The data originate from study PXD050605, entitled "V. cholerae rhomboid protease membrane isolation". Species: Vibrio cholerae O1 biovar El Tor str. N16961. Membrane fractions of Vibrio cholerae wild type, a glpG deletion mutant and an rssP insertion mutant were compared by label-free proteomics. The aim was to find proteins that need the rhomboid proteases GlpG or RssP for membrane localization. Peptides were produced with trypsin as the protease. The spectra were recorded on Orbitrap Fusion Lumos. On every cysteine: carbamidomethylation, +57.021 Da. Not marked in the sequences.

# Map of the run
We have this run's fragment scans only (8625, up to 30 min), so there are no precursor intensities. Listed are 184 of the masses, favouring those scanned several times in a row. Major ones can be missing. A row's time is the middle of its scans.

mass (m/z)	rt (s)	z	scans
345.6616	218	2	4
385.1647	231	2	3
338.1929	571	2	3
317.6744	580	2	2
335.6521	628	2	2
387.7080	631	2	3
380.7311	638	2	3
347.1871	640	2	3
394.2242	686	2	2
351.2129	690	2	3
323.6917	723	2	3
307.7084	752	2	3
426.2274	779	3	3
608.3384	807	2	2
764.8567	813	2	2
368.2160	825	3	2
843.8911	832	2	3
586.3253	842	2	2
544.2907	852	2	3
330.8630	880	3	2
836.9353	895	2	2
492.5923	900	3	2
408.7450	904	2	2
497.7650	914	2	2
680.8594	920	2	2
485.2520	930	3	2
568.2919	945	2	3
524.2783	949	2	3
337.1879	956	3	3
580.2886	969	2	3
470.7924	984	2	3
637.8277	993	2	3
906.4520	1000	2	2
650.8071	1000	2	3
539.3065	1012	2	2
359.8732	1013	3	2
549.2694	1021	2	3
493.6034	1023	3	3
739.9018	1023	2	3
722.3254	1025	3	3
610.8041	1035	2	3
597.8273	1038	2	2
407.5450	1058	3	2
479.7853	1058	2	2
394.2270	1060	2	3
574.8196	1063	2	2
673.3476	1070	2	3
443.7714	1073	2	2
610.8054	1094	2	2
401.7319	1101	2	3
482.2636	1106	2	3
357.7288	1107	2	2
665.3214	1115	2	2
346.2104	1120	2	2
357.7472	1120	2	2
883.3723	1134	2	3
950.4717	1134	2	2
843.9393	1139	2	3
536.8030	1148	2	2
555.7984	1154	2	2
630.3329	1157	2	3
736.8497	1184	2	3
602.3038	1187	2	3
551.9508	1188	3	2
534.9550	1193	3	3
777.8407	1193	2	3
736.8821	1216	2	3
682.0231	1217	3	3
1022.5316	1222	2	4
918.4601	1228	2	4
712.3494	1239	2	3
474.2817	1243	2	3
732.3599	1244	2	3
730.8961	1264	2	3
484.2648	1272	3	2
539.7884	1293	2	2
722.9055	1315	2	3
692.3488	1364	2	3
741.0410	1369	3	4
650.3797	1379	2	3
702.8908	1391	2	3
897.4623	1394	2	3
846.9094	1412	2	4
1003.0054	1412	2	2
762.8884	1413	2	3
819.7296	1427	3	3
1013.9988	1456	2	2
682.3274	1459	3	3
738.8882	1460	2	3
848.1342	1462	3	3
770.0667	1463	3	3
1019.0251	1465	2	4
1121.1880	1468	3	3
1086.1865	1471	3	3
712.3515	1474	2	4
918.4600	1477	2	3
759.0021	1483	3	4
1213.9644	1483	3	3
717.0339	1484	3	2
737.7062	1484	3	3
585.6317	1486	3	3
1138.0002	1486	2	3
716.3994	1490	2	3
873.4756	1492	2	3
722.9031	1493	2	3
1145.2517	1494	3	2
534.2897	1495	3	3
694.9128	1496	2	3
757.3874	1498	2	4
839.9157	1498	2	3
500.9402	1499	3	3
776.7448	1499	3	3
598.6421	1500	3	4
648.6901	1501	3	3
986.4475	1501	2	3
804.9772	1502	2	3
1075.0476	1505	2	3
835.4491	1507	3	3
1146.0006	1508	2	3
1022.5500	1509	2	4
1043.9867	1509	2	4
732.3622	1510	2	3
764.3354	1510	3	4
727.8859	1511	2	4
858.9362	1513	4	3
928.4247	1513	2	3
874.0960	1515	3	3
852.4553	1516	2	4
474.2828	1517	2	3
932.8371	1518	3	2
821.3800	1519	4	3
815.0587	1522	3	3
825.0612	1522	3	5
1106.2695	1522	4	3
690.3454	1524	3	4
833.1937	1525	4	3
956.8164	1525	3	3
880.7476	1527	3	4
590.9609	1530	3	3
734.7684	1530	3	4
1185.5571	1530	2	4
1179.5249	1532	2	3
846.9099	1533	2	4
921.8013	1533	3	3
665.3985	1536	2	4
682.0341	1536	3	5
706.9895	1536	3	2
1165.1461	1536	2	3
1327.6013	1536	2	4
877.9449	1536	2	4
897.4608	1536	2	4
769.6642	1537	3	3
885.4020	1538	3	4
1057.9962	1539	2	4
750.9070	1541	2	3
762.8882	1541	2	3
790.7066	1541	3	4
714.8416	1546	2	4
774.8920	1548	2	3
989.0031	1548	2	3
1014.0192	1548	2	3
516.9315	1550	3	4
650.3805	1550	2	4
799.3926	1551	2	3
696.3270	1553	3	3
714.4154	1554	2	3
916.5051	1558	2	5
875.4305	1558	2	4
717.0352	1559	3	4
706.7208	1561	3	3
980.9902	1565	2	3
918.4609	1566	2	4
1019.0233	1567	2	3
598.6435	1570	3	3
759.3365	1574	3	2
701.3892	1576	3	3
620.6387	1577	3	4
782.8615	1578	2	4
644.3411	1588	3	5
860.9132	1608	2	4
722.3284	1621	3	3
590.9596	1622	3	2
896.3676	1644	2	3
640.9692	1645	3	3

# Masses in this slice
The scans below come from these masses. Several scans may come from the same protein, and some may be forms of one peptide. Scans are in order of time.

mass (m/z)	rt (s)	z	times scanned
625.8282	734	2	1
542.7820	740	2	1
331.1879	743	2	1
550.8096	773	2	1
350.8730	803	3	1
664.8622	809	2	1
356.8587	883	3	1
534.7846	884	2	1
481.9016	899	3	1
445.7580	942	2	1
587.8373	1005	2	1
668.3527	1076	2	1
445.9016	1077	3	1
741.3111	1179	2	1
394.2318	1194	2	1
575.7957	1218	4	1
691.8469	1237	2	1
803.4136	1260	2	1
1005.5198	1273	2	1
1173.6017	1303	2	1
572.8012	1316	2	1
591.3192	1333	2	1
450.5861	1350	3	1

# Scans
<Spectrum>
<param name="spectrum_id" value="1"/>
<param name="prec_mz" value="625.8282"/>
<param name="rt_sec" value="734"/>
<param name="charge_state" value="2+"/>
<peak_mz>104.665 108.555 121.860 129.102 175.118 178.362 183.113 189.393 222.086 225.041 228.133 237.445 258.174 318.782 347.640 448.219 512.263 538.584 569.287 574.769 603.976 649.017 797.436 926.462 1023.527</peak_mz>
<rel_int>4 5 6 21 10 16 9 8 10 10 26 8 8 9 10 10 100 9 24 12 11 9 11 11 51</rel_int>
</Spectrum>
Putative peptide: INPEEHIDRK
Certainty: 90%
Also possible: none in contention
From: 3-oxoacyl-[acyl-carrier-protein] synthase 1 (BC353_00400, A0A395U4P9)
Marked peaks: y(6) at 797.436, y(7) at 926.462, y(8) at 1023.527, y(8)++ at 512.263, y(9)++ at 569.287, b(2) at 228.133, y(1)-H2O at 129.102

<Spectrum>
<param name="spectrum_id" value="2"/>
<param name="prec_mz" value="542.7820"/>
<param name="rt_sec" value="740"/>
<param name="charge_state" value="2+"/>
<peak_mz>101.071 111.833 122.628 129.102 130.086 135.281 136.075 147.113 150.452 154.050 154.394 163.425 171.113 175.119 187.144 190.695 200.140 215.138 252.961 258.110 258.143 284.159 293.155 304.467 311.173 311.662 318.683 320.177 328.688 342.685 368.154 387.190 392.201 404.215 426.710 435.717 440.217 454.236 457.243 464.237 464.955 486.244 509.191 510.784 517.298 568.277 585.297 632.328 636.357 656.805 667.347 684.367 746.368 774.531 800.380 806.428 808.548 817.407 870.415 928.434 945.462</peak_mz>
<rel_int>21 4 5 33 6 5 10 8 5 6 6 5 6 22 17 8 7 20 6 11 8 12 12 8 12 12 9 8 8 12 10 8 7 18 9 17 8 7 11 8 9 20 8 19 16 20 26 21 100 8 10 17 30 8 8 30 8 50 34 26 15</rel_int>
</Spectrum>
Putative peptide: LTSM[+15.9949]PNLHR
Certainty: 98%
Also possible: none in contention
From: Chemotaxis protein CheV (VC_2202, Q9KQ05)
Marked peaks: y(1) at 175.119, y(5) at 636.357, y(5)++ at 318.683, y(6)++ at 392.201, y(7) at 870.415, y(7)++ at 435.717, y(8)++ at 486.244, b(2) at 215.138, y(7)-CH4SO at 806.428, y(7)-H2O++ at 426.710, b(3)-H2O at 284.159, a(2) at 187.144, precursor-CH4SO++ at 510.784
Probably mixed in: AKEQQVQANDLQEK/3 at m/z 543.61, with y(1) at 147.113, b(2) at 200.140, y(3) at 404.215, b(4) at 457.243, y(4) at 517.298, b(5) at 585.297, y(5) at 632.328, b(6) at 684.367, y(6) at 746.368, y(7) at 817.407, y(8) at 945.462

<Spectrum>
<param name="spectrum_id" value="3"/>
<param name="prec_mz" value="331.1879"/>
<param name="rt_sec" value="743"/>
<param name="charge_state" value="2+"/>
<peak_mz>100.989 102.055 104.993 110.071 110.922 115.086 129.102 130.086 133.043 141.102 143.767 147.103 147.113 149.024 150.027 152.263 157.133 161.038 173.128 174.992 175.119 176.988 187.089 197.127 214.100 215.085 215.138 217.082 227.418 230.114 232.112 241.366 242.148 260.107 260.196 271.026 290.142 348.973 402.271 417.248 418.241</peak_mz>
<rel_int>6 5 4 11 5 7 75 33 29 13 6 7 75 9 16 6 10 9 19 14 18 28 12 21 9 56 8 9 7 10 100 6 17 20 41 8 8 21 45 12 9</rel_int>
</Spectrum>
Putative peptide: no peptide assigned

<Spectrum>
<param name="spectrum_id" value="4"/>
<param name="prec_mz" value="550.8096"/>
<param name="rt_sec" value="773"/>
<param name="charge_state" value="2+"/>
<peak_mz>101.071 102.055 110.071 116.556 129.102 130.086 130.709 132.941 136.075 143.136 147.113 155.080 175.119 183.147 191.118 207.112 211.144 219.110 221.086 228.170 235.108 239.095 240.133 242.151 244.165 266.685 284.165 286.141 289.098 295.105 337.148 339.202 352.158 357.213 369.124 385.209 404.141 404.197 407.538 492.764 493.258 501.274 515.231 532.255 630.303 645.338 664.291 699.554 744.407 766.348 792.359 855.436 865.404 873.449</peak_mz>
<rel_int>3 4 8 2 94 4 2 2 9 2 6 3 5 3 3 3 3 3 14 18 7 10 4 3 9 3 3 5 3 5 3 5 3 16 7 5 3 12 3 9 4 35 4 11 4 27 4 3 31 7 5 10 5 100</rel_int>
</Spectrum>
Putative peptide: VKEVLQCPK
Certainty: 99%
Also possible: none in contention
From: Chemotaxis protein CheV (VC_2202, Q9KQ05)
Marked peaks: y(1) at 147.113, y(2) at 244.165, y(3) at 404.197, y(4) at 532.255, y(5) at 645.338, y(6) at 744.407, y(7) at 873.449, y(8)++ at 501.274, b(2) at 228.170, b(3) at 357.213, y(1)-H2O at 129.102, y(1)-NH3 at 130.086, y(4)-NH3 at 515.231, y(7)-H2O at 855.436, y(8)-NH3++ at 492.764, b(2)-NH3 at 211.144, b(3)-H2O at 339.202, internal-LQ at 242.151, internal-QC at 289.098, imm(Q) at 101.071, imm(E) at 102.055

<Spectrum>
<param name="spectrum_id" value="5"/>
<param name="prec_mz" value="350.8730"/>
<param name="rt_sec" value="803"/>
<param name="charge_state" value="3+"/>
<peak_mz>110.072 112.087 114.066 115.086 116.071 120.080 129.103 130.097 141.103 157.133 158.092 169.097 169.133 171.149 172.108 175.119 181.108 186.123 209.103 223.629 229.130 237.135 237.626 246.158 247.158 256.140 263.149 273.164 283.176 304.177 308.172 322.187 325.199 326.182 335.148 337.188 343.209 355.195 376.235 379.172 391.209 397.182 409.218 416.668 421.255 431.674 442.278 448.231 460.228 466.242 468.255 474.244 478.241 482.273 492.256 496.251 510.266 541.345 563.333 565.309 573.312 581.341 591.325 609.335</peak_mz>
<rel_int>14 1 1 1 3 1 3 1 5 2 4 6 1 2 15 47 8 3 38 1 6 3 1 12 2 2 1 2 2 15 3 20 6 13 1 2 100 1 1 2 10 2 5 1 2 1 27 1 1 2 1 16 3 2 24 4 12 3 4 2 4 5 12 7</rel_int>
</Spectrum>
Putative peptide: HAISTVVPAR
Certainty: 90%
Also possible: none in contention
From: RNA-binding protein Hfq (hfq, Q9KV11)
Marked peaks: y(1) at 175.119, y(2) at 246.158, y(3) at 343.209, y(3)++ at 172.108, y(4) at 442.278, y(5) at 541.345, b(2) at 209.103, b(3) at 322.187, b(4) at 409.218, b(5) at 510.266, b(6) at 609.335, y(1)-NH3 at 158.092, y(2)-NH3 at 229.130, y(3)-H2O at 325.199, y(3)-NH3 at 326.182, b(3)-H2O at 304.177, b(4)-H2O at 391.209, b(5)-H2O at 492.256, b(6)-H2O at 591.325, a(2) at 181.108, a(5) at 482.273, a(6) at 581.341, internal-PA-CO at 141.103, internal-PA at 169.097, imm(H) at 110.072, imm(R-NH3) at 112.087

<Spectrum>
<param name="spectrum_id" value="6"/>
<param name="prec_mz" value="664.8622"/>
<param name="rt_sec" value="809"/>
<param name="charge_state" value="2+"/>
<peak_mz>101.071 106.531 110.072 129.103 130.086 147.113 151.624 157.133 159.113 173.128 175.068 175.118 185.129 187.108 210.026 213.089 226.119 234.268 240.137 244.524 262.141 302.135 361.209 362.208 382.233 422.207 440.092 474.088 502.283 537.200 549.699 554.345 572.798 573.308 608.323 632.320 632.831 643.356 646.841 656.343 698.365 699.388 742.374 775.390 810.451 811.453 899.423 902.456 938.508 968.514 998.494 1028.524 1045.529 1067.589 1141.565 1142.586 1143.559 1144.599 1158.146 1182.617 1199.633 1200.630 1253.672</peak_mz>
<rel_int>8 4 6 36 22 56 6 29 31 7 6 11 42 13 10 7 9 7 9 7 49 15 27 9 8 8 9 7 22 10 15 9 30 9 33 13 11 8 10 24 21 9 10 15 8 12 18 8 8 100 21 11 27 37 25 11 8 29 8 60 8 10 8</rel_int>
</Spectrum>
Putative peptide: LAVGGRPTTDVDK
Certainty: 99%
Also possible: none in contention
From: Chemotaxis protein CheV (VC_2202, Q9KQ05)
Marked peaks: y(1) at 147.113, y(2) at 262.141, y(3) at 361.209, y(7) at 775.390, y(10) at 1045.529, y(11) at 1144.599, y(11)++ at 572.798, y(12)++ at 608.323, b(2) at 185.129, b(6) at 554.345, b(10) at 968.514, b(11) at 1067.589, b(12) at 1182.617, y(1)-H2O at 129.103, y(1)-NH3 at 130.086, a(2) at 157.133, precursor-NH3++ at 656.343

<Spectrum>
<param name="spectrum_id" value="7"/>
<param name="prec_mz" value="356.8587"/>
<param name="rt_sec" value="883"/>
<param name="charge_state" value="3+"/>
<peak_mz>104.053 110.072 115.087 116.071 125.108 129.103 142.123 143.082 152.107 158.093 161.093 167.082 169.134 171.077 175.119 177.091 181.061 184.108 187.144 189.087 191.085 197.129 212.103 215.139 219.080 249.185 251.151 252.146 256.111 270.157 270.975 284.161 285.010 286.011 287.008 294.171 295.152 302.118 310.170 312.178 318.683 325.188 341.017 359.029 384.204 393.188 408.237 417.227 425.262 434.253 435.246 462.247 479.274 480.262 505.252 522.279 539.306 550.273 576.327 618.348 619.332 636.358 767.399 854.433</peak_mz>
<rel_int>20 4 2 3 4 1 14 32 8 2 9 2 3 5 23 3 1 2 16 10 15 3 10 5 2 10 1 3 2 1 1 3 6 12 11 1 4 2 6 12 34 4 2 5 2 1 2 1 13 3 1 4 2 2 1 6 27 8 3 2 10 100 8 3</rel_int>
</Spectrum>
Relative to scan 2, this peptide measures about 16.00 Da lighter. Shared peaks include scan 2's b(2), y(1), y(5) and y(5)++. Shifted by that mass, divided by the ion's charge: that scan's y(6)++ to 384.204, y(7) to 854.433.
Putative peptide: LTSMPNLHR
Certainty: 99%
Also possible: none in contention
From: Chemotaxis protein CheV (VC_2202, Q9KQ05)
Marked peaks: y(1) at 175.119, y(2) at 312.178, y(3) at 425.262, y(4) at 539.306, y(4)++ at 270.157, y(5) at 636.358, y(5)++ at 318.683, y(6) at 767.399, y(6)++ at 384.204, y(7) at 854.433, b(2) at 215.139, y(1)-NH3 at 158.093, y(2)-NH3 at 295.152, y(3)-NH3 at 408.237, y(4)-NH3 at 522.279, y(5)-NH3 at 619.332, y(5)-NH3++ at 310.170, b(2)-H2O at 197.129, b(3)-H2O at 284.161, a(2) at 187.144, internal-TS-CO at 161.093, internal-TS-H2O at 171.077, internal-PN-CO at 184.108, internal-TS at 189.087, internal-SM-CO at 191.085, internal-PN at 212.103, internal-SM at 219.080, internal-LH at 251.151, internal-PNL at 325.188, internal-PNLH at 462.247, imm(M) at 104.053, imm(H) at 110.072

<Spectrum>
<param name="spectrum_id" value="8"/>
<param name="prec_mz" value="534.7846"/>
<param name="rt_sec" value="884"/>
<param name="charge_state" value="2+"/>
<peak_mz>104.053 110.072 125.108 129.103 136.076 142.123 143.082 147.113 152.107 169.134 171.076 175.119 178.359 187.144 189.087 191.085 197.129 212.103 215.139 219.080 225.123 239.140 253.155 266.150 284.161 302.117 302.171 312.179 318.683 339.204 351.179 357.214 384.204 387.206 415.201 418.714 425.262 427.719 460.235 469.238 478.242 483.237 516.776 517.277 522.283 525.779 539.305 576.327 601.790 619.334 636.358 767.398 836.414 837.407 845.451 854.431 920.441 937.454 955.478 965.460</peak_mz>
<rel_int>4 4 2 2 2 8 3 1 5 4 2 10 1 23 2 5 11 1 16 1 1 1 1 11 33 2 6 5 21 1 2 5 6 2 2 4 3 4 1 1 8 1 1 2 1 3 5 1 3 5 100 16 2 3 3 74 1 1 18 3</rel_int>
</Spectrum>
Same neutral mass as scan 7, at another charge and at about the same time. Recurring here: that scan's y(2), y(3), y(4), y(5), y(5)++, y(6), y(6)++ and y(7).
Putative peptide: LTSMPNLHR
Certainty: 99%
Also possible: none in contention
From: Chemotaxis protein CheV (VC_2202, Q9KQ05)
Marked peaks: y(1) at 175.119, y(2) at 312.179, y(3) at 425.262, y(4) at 539.305, y(5) at 636.358, y(5)++ at 318.683, y(6) at 767.398, y(6)++ at 384.204, y(7) at 854.431, y(7)++ at 427.719, y(8) at 955.478, y(8)++ at 478.242, b(2) at 215.139, b(3) at 302.171, y(4)-NH3 at 522.283, y(5)-NH3 at 619.334, y(7)-H2O at 836.414, y(7)-NH3 at 837.407, y(7)-H2O++ at 418.714, y(8)-H2O++ at 469.238, b(2)-H2O at 197.129, b(3)-H2O at 284.161, b(4)-H2O at 415.201, a(2) at 187.144, precursor-H2O++ at 525.779, internal-TS-H2O at 171.076, internal-TS at 189.087, internal-SM-CO at 191.085, internal-PN at 212.103, internal-SM at 219.080, imm(M) at 104.053, imm(H) at 110.072

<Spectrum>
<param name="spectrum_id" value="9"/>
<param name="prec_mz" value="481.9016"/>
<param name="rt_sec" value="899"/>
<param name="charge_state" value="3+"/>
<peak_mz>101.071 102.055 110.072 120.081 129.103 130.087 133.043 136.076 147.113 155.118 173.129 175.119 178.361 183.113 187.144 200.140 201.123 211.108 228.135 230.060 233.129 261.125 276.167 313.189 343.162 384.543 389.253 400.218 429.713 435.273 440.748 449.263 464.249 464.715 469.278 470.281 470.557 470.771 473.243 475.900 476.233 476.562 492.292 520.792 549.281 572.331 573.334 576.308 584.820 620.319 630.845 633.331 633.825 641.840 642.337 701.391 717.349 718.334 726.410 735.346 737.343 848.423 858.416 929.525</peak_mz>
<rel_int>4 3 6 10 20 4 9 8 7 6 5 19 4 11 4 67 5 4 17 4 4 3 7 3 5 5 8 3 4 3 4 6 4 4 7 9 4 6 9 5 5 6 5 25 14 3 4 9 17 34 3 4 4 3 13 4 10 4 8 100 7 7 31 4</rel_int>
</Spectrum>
Putative peptide: not identified

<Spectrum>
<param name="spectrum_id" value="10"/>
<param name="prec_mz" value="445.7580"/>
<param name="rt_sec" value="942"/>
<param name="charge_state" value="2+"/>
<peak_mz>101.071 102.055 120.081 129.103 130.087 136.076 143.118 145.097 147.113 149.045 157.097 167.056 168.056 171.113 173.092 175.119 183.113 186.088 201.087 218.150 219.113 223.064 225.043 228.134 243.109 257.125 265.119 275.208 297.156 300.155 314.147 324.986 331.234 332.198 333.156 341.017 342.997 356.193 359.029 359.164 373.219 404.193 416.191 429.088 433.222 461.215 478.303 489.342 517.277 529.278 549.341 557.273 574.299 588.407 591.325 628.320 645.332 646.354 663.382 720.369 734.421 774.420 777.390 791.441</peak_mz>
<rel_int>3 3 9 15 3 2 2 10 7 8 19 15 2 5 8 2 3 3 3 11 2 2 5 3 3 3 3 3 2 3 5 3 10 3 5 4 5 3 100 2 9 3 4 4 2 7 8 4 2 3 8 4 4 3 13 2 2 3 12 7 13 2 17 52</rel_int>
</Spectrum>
Putative peptide: VGANAFIAK
Certainty: 99%
Also possible: none in contention
From: Chemotaxis protein CheV (VC_2202, Q9KQ05)
Marked peaks: y(1) at 147.113, y(2) at 218.150, y(3) at 331.234, y(4) at 478.303, y(5) at 549.341, y(6) at 663.382, y(6)++ at 332.198, y(7) at 734.421, y(8) at 791.441, b(2) at 157.097, b(3) at 228.134, y(1)-NH3 at 130.087, y(6)-NH3 at 646.354, y(8)-NH3 at 774.420, a(2) at 129.103, internal-GAN at 243.109, internal-ANA at 257.125, internal-GANA at 314.147, internal-NAF at 333.156, internal-ANAF at 404.193, imm(F) at 120.081

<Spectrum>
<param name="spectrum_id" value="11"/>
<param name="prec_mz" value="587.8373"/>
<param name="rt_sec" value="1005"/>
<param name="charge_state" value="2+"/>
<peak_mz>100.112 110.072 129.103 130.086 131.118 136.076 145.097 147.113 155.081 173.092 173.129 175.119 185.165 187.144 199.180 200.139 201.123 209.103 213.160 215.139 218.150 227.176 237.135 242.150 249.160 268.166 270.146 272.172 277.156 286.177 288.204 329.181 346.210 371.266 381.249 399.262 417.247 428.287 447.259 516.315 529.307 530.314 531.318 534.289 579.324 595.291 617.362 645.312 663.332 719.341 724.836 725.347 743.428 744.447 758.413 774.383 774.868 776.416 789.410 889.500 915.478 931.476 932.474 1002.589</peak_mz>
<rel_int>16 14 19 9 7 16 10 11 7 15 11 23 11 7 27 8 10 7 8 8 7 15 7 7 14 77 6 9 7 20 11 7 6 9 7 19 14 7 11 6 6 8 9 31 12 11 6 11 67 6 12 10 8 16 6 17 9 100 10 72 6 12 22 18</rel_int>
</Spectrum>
Putative peptide: ATILIESTQAK
Certainty: 99%
Also possible: none in contention
From: non-specific protein-tyrosine kinase (VC_0937, Q9KTG5)
Marked peaks: y(1) at 147.113, y(2) at 218.150, y(3) at 346.210, y(4) at 447.259, y(5) at 534.289, y(6) at 663.332, y(7) at 776.416, y(8) at 889.500, y(9) at 1002.589, b(2) at 173.092, b(3) at 286.177, b(4) at 399.262, y(1)-H2O at 129.103, y(1)-NH3 at 130.086, y(2)-H2O at 200.139, y(2)-NH3 at 201.123, y(3)-NH3 at 329.181, b(2)-H2O at 155.081, b(3)-H2O at 268.166, b(4)-H2O at 381.249, a(2) at 145.097, a(4) at 371.266, precursor-NH3++ at 579.324, internal-TI-CO at 187.144, internal-IL-CO at 199.180, internal-TI at 215.139, internal-IL at 227.176

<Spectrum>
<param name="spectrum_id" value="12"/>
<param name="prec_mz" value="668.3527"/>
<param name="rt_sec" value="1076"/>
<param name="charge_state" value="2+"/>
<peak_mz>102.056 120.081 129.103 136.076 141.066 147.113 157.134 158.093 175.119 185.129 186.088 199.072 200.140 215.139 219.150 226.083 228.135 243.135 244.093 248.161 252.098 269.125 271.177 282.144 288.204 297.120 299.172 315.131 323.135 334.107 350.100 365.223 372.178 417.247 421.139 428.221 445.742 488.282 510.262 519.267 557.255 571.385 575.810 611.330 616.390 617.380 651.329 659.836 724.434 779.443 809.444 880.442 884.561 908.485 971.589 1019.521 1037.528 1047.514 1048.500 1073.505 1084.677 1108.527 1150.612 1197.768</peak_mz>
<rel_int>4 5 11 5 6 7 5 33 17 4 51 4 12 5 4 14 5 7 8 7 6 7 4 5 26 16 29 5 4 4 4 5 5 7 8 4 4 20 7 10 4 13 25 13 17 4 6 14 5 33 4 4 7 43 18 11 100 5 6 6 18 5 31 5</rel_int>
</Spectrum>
Putative peptide: NAIEEYKAELR
Certainty: 90%
Also possible: none in contention
From: Phosphoenolpyruvate-protein phosphotransferase (VC_0965, Q9KTD7)
Marked peaks: y(1) at 175.119, y(2) at 288.204, y(3) at 417.247, y(4) at 488.282, y(6) at 779.443, y(7) at 908.485, y(8) at 1037.528, y(8)++ at 519.267, y(9) at 1150.612, y(9)++ at 575.810, y(10)++ at 611.330, b(2) at 186.088, b(3) at 299.172, b(5) at 557.255, b(9) at 1048.500, y(7)-H2O++ at 445.742, y(8)-H2O at 1019.521, y(8)-H2O++ at 510.262, b(3)-NH3 at 282.144, a(2) at 158.093, a(3) at 271.177, precursor-NH3++ at 659.836, internal-AI-CO at 157.134, internal-AI at 185.129, internal-KA at 200.140, internal-IE-CO at 215.139, internal-IE at 243.135, internal-IEE at 372.178, imm(E) at 102.056, imm(Y) at 136.076

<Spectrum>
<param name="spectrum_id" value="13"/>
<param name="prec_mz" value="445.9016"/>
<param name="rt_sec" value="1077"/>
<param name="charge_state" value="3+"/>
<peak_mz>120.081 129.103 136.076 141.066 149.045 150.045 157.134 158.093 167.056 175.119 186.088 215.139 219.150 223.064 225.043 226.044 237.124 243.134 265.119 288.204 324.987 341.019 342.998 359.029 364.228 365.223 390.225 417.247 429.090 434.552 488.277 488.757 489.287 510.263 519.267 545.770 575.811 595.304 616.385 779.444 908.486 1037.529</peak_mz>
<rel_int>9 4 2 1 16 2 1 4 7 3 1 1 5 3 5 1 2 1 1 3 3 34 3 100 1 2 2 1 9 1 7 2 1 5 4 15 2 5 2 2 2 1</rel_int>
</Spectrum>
Same neutral mass as scan 12, in a different charge state and at about the same time. The peaks in common include that scan's y(1), y(2), y(3), y(6), y(7), y(8), y(8)++ and y(9)++.
Putative peptide: NAIEEYKAELR
Certainty: 99%
Also possible: none in contention
From: Phosphoenolpyruvate-protein phosphotransferase (VC_0965, Q9KTD7)
Marked peaks: y(1) at 175.119, y(2) at 288.204, y(3) at 417.247, y(5) at 616.385, y(6) at 779.444, y(6)++ at 390.225, y(7) at 908.486, y(8) at 1037.529, y(8)++ at 519.267, y(9)++ at 575.811, b(2) at 186.088, y(8)-H2O++ at 510.263, a(2) at 158.093, imm(Y) at 136.076

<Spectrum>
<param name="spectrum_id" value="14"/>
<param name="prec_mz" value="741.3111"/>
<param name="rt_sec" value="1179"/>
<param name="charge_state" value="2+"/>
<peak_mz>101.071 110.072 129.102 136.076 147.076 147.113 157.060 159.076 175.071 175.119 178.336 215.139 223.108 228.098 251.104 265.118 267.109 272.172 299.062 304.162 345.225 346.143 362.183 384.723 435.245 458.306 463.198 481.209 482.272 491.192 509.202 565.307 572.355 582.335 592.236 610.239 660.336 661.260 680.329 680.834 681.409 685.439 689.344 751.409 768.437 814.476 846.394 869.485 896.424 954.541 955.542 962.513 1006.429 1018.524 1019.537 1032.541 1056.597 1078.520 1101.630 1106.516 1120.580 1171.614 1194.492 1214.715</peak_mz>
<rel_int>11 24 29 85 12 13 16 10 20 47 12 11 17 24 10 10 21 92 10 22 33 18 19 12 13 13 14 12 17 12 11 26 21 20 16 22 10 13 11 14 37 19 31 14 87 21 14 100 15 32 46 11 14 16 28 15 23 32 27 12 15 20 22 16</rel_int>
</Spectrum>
Putative peptide: WTGMCGELAGDER
Certainty: 90%
Also possible: none in contention
From: Phosphoenolpyruvate-protein phosphotransferase (VC_0965, Q9KTD7)
Marked peaks: y(1) at 175.119, y(2) at 304.162, y(6) at 660.336, y(8) at 846.394, y(11) at 1194.492, b(9) at 1006.429
Probably mixed in: SSADTGM[+15.9949]ELNIGIR/2 at m/z 740.36, with b(2) at 175.071, y(3) at 345.225, y(5) at 572.355, y(6) at 685.439, y(7) at 814.476

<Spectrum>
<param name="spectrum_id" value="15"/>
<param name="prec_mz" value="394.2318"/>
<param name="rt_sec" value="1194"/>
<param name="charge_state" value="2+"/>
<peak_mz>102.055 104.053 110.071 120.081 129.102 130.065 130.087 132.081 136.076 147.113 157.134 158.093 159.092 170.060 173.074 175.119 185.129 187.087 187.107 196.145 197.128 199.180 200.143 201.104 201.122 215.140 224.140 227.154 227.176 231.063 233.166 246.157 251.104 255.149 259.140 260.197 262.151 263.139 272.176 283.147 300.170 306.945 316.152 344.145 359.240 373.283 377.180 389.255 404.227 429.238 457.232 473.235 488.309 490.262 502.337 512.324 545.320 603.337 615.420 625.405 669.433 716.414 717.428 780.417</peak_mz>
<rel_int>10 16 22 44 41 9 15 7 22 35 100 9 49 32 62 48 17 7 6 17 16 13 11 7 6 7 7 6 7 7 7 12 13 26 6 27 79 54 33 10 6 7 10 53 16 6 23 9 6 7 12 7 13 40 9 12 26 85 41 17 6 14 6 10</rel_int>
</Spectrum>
Putative peptide: ALDDLIK
Certainty: 99%
Also possible: none in contention
From: 2-dehydro-3-deoxyphosphooctonate aldolase (kdsA, Q9KQ29)
Marked peaks: y(1) at 147.113, y(2) at 260.197, y(3) at 373.283, y(4) at 488.309, y(5) at 603.337, y(6) at 716.414, b(2) at 185.129, y(1)-H2O at 129.102, y(1)-NH3 at 130.087, a(2) at 157.134, internal-LDD at 344.145, internal-LDDL at 457.232

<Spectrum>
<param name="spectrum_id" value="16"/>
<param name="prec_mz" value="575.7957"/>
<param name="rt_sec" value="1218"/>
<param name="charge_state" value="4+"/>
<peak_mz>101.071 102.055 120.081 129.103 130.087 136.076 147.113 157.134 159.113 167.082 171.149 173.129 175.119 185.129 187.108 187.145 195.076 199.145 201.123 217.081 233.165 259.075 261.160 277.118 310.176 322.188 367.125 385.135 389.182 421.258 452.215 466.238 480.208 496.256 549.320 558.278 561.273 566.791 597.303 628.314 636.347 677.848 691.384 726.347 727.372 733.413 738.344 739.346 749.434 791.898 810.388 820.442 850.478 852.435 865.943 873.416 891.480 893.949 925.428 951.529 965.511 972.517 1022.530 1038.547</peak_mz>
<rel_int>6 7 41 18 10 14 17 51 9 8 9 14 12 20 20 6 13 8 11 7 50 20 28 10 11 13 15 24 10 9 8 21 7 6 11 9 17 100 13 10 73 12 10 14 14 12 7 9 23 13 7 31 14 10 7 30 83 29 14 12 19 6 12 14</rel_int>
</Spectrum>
Putative peptide: AIESIGFEVVTTKDGKDAYEK
Certainty: 90%
Also possible: none in contention
From: Chemotaxis protein CheV (VC_2202, Q9KQ05)
Marked peaks: y(1) at 147.113, y(8) at 925.428, y(11)++ at 628.314, y(12)++ at 677.848, y(14)++ at 791.898, y(16)++ at 893.949, b(2) at 185.129, y(1)-H2O at 129.103, y(1)-NH3 at 130.087, a(2) at 157.134, imm(E) at 102.055, imm(F) at 120.081, imm(Y) at 136.076

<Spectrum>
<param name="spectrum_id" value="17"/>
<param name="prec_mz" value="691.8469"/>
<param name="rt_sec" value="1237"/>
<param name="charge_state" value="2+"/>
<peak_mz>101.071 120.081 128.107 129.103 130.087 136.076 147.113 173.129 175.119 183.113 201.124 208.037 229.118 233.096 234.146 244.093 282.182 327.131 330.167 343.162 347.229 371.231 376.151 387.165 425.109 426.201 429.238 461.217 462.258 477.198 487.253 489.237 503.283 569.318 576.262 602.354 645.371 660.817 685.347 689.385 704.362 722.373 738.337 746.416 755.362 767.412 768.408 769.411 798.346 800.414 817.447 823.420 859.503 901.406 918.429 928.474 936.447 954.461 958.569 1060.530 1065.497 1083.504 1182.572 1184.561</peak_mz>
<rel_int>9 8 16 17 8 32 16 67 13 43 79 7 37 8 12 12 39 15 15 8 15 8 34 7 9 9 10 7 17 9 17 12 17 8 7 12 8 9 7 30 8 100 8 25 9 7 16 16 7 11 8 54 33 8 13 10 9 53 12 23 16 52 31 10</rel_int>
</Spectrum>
Putative peptide: VTVEMTPYDLSK
Certainty: 99%
Also possible: none in contention
From: Translation initiation factor IF-1 (infA, P65128)
Marked peaks: y(1) at 147.113, y(2) at 234.146, y(3) at 347.229, y(4) at 462.258, y(6) at 722.373, y(7) at 823.420, y(8) at 954.461, y(9) at 1083.504, y(10) at 1182.572, b(2) at 201.124, b(4) at 429.238, y(1)-H2O at 129.103, y(1)-NH3 at 130.087, y(6)-H2O at 704.362, y(8)-H2O at 936.447, y(9)-H2O at 1065.497, b(2)-H2O at 183.113, b(3)-H2O at 282.182, a(2) at 173.129, internal-VE at 229.118, internal-MT at 233.096, internal-TVE at 330.167, internal-PYD at 376.151, internal-TPYD at 477.198, internal-PYDL at 489.237, imm(Y) at 136.076

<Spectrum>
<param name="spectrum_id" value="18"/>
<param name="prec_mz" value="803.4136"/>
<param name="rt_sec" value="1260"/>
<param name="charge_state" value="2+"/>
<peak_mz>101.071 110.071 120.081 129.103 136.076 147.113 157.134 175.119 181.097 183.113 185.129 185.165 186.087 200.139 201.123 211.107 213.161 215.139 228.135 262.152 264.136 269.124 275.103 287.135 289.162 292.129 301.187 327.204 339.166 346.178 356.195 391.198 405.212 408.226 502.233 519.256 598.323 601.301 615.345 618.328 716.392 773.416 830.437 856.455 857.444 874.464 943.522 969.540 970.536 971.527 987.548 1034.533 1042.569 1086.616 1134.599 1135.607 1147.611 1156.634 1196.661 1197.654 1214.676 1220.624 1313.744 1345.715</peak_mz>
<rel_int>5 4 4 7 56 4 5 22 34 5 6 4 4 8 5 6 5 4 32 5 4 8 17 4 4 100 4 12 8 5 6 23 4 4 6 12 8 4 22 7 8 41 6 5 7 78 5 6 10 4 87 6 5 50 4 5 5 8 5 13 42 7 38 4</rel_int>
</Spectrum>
Putative peptide: unknown

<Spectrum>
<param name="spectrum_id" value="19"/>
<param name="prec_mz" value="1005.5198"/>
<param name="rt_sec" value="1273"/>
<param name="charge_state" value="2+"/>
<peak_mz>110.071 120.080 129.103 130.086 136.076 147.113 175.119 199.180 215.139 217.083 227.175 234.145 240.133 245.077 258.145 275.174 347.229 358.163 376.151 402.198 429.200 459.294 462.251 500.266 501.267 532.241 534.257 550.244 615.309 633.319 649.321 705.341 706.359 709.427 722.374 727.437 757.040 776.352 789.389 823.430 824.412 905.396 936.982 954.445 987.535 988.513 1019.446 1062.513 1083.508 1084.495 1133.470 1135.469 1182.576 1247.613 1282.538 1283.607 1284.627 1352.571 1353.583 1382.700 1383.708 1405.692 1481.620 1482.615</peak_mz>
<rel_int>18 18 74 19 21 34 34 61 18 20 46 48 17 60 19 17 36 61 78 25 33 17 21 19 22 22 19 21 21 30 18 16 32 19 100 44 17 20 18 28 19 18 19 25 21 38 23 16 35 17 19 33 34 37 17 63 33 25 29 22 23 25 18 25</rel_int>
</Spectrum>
Compared with scan 17, this peptide measures about 627.35 Da heavier. Recurring here: scan 17's y(2), y(3), y(4), y(6), y(7), y(8), y(9) and y(10).
Putative peptide: ILTGDKVTVEMTPYDLSK
Certainty: 90%
Also possible: none in contention
From: Translation initiation factor IF-1 (infA, P65128)
Marked peaks: y(1) at 147.113, y(2) at 234.145, y(3) at 347.229, y(4) at 462.251, y(6) at 722.374, y(7) at 823.430, y(8) at 954.445, y(9) at 1083.508, y(10) at 1182.576, y(11) at 1283.607, y(12) at 1382.700, b(2) at 227.175, b(5) at 500.266, b(7) at 727.437, y(1)-H2O at 129.103, y(1)-NH3 at 130.086, y(6)-NH3 at 705.341, y(11)-H2O++ at 633.319, b(7)-H2O at 709.427, a(2) at 199.180, internal-PYD at 376.151, internal-TGDK at 402.198, imm(Y) at 136.076, y(12) iso1 at 1383.708

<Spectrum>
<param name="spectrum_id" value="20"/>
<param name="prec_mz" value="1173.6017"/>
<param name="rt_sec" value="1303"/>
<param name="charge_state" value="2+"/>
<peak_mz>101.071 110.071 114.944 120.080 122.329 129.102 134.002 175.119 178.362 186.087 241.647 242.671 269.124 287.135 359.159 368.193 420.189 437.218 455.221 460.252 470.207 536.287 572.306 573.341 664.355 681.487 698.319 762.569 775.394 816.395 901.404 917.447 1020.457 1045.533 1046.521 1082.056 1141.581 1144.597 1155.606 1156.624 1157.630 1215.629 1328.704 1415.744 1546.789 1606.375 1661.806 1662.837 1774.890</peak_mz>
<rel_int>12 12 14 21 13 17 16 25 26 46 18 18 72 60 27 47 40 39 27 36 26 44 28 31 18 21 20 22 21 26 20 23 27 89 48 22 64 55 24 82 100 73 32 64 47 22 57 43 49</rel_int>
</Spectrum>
Against scan 6, the neutral mass is about 1017.48 Da heavier. Recurring here: that scan's y(7), y(10) and y(11).
Putative peptide: GQTVSVIDMSLAVGGRPTTDVDK
Certainty: 99%
Also possible: none in contention
From: Chemotaxis protein CheV (VC_2202, Q9KQ05)
Marked peaks: y(7) at 775.394, y(10) at 1045.533, y(11) at 1144.597, y(12) at 1215.629, y(13) at 1328.704, y(15) at 1546.789, y(16) at 1661.806, y(17) at 1774.890, b(2) at 186.087, b(3) at 287.135, b(6) at 572.306, b(15) at 1415.744, y(1)-H2O at 129.102, b(3)-H2O at 269.124, b(4)-H2O at 368.193, b(5)-H2O at 455.221, imm(Q) at 101.071

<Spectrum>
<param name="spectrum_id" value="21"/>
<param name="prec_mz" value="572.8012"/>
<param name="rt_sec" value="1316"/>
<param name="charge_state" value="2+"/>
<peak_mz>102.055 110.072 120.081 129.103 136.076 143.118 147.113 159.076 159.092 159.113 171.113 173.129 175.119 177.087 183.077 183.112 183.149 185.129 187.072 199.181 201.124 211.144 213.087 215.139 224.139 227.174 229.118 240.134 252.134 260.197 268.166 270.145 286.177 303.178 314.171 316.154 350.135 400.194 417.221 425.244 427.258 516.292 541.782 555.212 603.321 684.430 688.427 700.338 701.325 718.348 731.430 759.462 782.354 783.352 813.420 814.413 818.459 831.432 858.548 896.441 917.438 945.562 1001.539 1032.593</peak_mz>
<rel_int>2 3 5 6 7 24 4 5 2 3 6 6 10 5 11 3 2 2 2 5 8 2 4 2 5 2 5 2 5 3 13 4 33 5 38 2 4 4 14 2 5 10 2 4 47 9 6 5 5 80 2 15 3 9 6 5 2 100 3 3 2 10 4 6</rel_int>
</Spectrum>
Putative peptide: [+42.0106]-TGILDSVNQR
Certainty: 99%
Also possible: none in contention
From: Chemotaxis protein CheV (VC_2202, Q9KQ05)
Marked peaks: y(1) at 175.119, y(2) at 303.178, y(3) at 417.221, y(4) at 516.292, y(5) at 603.321, y(6) at 718.348, y(7) at 831.432, y(9) at 1001.539, b(3) at 314.171, b(4) at 427.258, y(3)-NH3 at 400.194, y(6)-H2O at 700.338, y(6)-NH3 at 701.325, y(7)-H2O at 813.420, y(7)-NH3 at 814.413, b(2)-H2O at 183.077, a(3) at 286.177, internal-GI-CO at 143.118, internal-GI at 171.113, internal-IL-CO at 199.181, internal-LD-CO at 201.124, internal-IL at 227.174, internal-LD at 229.118, internal-LDS at 316.154

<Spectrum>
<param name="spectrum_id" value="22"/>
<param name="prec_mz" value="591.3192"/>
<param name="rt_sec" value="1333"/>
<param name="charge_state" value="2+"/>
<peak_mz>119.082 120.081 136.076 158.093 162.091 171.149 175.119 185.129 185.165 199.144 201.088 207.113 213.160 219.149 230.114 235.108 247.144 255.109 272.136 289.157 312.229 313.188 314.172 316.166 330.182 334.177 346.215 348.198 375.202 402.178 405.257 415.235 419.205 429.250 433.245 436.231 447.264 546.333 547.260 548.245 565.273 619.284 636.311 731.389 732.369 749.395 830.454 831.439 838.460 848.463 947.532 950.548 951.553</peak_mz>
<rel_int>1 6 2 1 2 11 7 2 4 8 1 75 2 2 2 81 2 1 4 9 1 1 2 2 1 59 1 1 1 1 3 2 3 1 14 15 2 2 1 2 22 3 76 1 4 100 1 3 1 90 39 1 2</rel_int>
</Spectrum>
Putative peptide: SFVVIAEFNR
Certainty: 99%
Also possible: none in contention
From: Chemotaxis protein CheV (VC_2202, Q9KQ05)
Marked peaks: y(1) at 175.119, y(3) at 436.231, y(4) at 565.273, y(5) at 636.311, y(6) at 749.395, y(6)++ at 375.202, y(7) at 848.463, y(8) at 947.532, b(2) at 235.108, b(3) at 334.177, b(4) at 433.245, b(5) at 546.333, y(1)-NH3 at 158.093, y(2)-NH3 at 272.136, y(3)-NH3 at 419.205, y(4)-H2O at 547.260, y(4)-NH3 at 548.245, y(5)-NH3 at 619.284, y(6)-H2O at 731.389, y(6)-NH3 at 732.369, y(7)-H2O at 830.454, y(7)-NH3 at 831.439, b(3)-H2O at 316.166, b(4)-H2O at 415.235, a(2) at 207.113, internal-VV-CO at 171.149, internal-IA at 185.129, internal-VI-CO at 185.165, internal-VV at 199.144, internal-AE at 201.088, internal-VI at 213.160, internal-FV-CO at 219.149, internal-FV at 247.144, internal-VVI at 312.229, internal-IAE at 314.172, internal-FVV at 346.215, imm(F) at 120.081

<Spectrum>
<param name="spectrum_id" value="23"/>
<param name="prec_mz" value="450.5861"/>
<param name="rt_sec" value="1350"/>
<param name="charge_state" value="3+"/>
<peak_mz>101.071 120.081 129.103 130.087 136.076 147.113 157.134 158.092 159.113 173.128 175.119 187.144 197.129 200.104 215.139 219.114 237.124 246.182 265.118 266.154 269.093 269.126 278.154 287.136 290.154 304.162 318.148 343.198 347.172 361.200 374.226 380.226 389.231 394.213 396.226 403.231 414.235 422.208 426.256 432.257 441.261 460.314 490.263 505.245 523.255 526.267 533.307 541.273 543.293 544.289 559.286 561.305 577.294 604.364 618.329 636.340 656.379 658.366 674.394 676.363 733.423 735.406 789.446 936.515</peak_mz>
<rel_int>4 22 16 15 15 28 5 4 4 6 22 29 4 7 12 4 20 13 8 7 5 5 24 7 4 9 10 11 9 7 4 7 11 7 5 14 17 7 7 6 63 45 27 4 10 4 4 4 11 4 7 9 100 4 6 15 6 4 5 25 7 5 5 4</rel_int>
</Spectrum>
Putative peptide: TIQAFLVSSVER
Certainty: 99%
Also possible: none in contention
From: Chemotaxis protein CheV (VC_2202, Q9KQ05)
Marked peaks: y(1) at 175.119, y(2) at 304.162, y(3) at 403.231, y(4) at 490.263, y(5) at 577.294, y(6) at 676.363, y(7) at 789.446, y(8) at 936.515, b(2) at 215.139, b(3) at 343.198, b(4) at 414.235, b(5) at 561.305, b(6) at 674.394, y(1)-NH3 at 158.092, y(2)-NH3 at 287.136, y(4)-NH3++ at 237.124, y(5)-H2O at 559.286, b(2)-H2O at 197.129, b(4)-H2O at 396.226, b(5)-H2O at 543.293, b(6)-H2O at 656.379, a(2) at 187.144, a(5) at 533.307, internal-QA at 200.104, internal-AF at 219.114, internal-QAF at 347.172, imm(Q) at 101.071, imm(F) at 120.081

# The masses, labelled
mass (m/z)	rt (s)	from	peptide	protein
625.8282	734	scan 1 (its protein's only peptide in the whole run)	INPEEHIDRK	3-oxoacyl-[acyl-carrier-protein] synthase 1 (A0A395U4P9) (rests on one peptide)
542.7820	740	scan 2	LTSM[+15.9949]PNLHR	Chemotaxis protein CheV (Q9KQ05)
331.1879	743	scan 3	unlabelled	-
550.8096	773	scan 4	VKEVLQCPK	Chemotaxis protein CheV (Q9KQ05)
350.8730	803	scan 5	HAISTVVPAR	hfq
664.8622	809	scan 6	LAVGGRPTTDVDK	Chemotaxis protein CheV (Q9KQ05)
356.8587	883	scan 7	LTSMPNLHR	Chemotaxis protein CheV (Q9KQ05)
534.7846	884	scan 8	LTSMPNLHR	Chemotaxis protein CheV (Q9KQ05)
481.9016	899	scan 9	unlabelled	-
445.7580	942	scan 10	VGANAFIAK	Chemotaxis protein CheV (Q9KQ05)
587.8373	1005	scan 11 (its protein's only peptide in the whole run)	ATILIESTQAK	non-specific protein-tyrosine kinase (Q9KTG5) (rests on one peptide)
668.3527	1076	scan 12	NAIEEYKAELR	Phosphoenolpyruvate-protein phosphotransferase (Q9KTD7)
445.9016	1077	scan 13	NAIEEYKAELR	Phosphoenolpyruvate-protein phosphotransferase (Q9KTD7)
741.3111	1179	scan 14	WTGMCGELAGDER	Phosphoenolpyruvate-protein phosphotransferase (Q9KTD7)
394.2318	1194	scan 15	ALDDLIK	kdsA
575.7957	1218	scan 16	AIESIGFEVVTTKDGKDAYEK	Chemotaxis protein CheV (Q9KQ05)
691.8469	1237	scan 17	VTVEMTPYDLSK	infA
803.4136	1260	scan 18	unlabelled	-
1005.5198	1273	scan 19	ILTGDKVTVEMTPYDLSK	infA
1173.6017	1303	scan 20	GQTVSVIDMSLAVGGRPTTDVDK	Chemotaxis protein CheV (Q9KQ05)
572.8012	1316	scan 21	[+42.0106]-TGILDSVNQR	Chemotaxis protein CheV (Q9KQ05)
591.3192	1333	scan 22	SFVVIAEFNR	Chemotaxis protein CheV (Q9KQ05)
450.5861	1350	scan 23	TIQAFLVSSVER	Chemotaxis protein CheV (Q9KQ05)

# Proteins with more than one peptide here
- Scans 2, 4, 6, 7, 8, 10, 16, 20, 21, 22 and 23: 9 peptides of Chemotaxis protein CheV (VC_2202, Q9KQ05). These scans cover residues 2-11, 40-57, 67-111, 200-220 and 284-292 of its 308 residues.
- Scans 12, 13 and 14: 2 peptides of Phosphoenolpyruvate-protein phosphotransferase (VC_0965, Q9KTD7). These scans cover residues 404-414 and 498-510 of its 573 residues.
- Scans 17 and 19: 2 peptides of Translation initiation factor IF-1 (infA, P65128). These scans cover residues 47-64 of its 72 residues.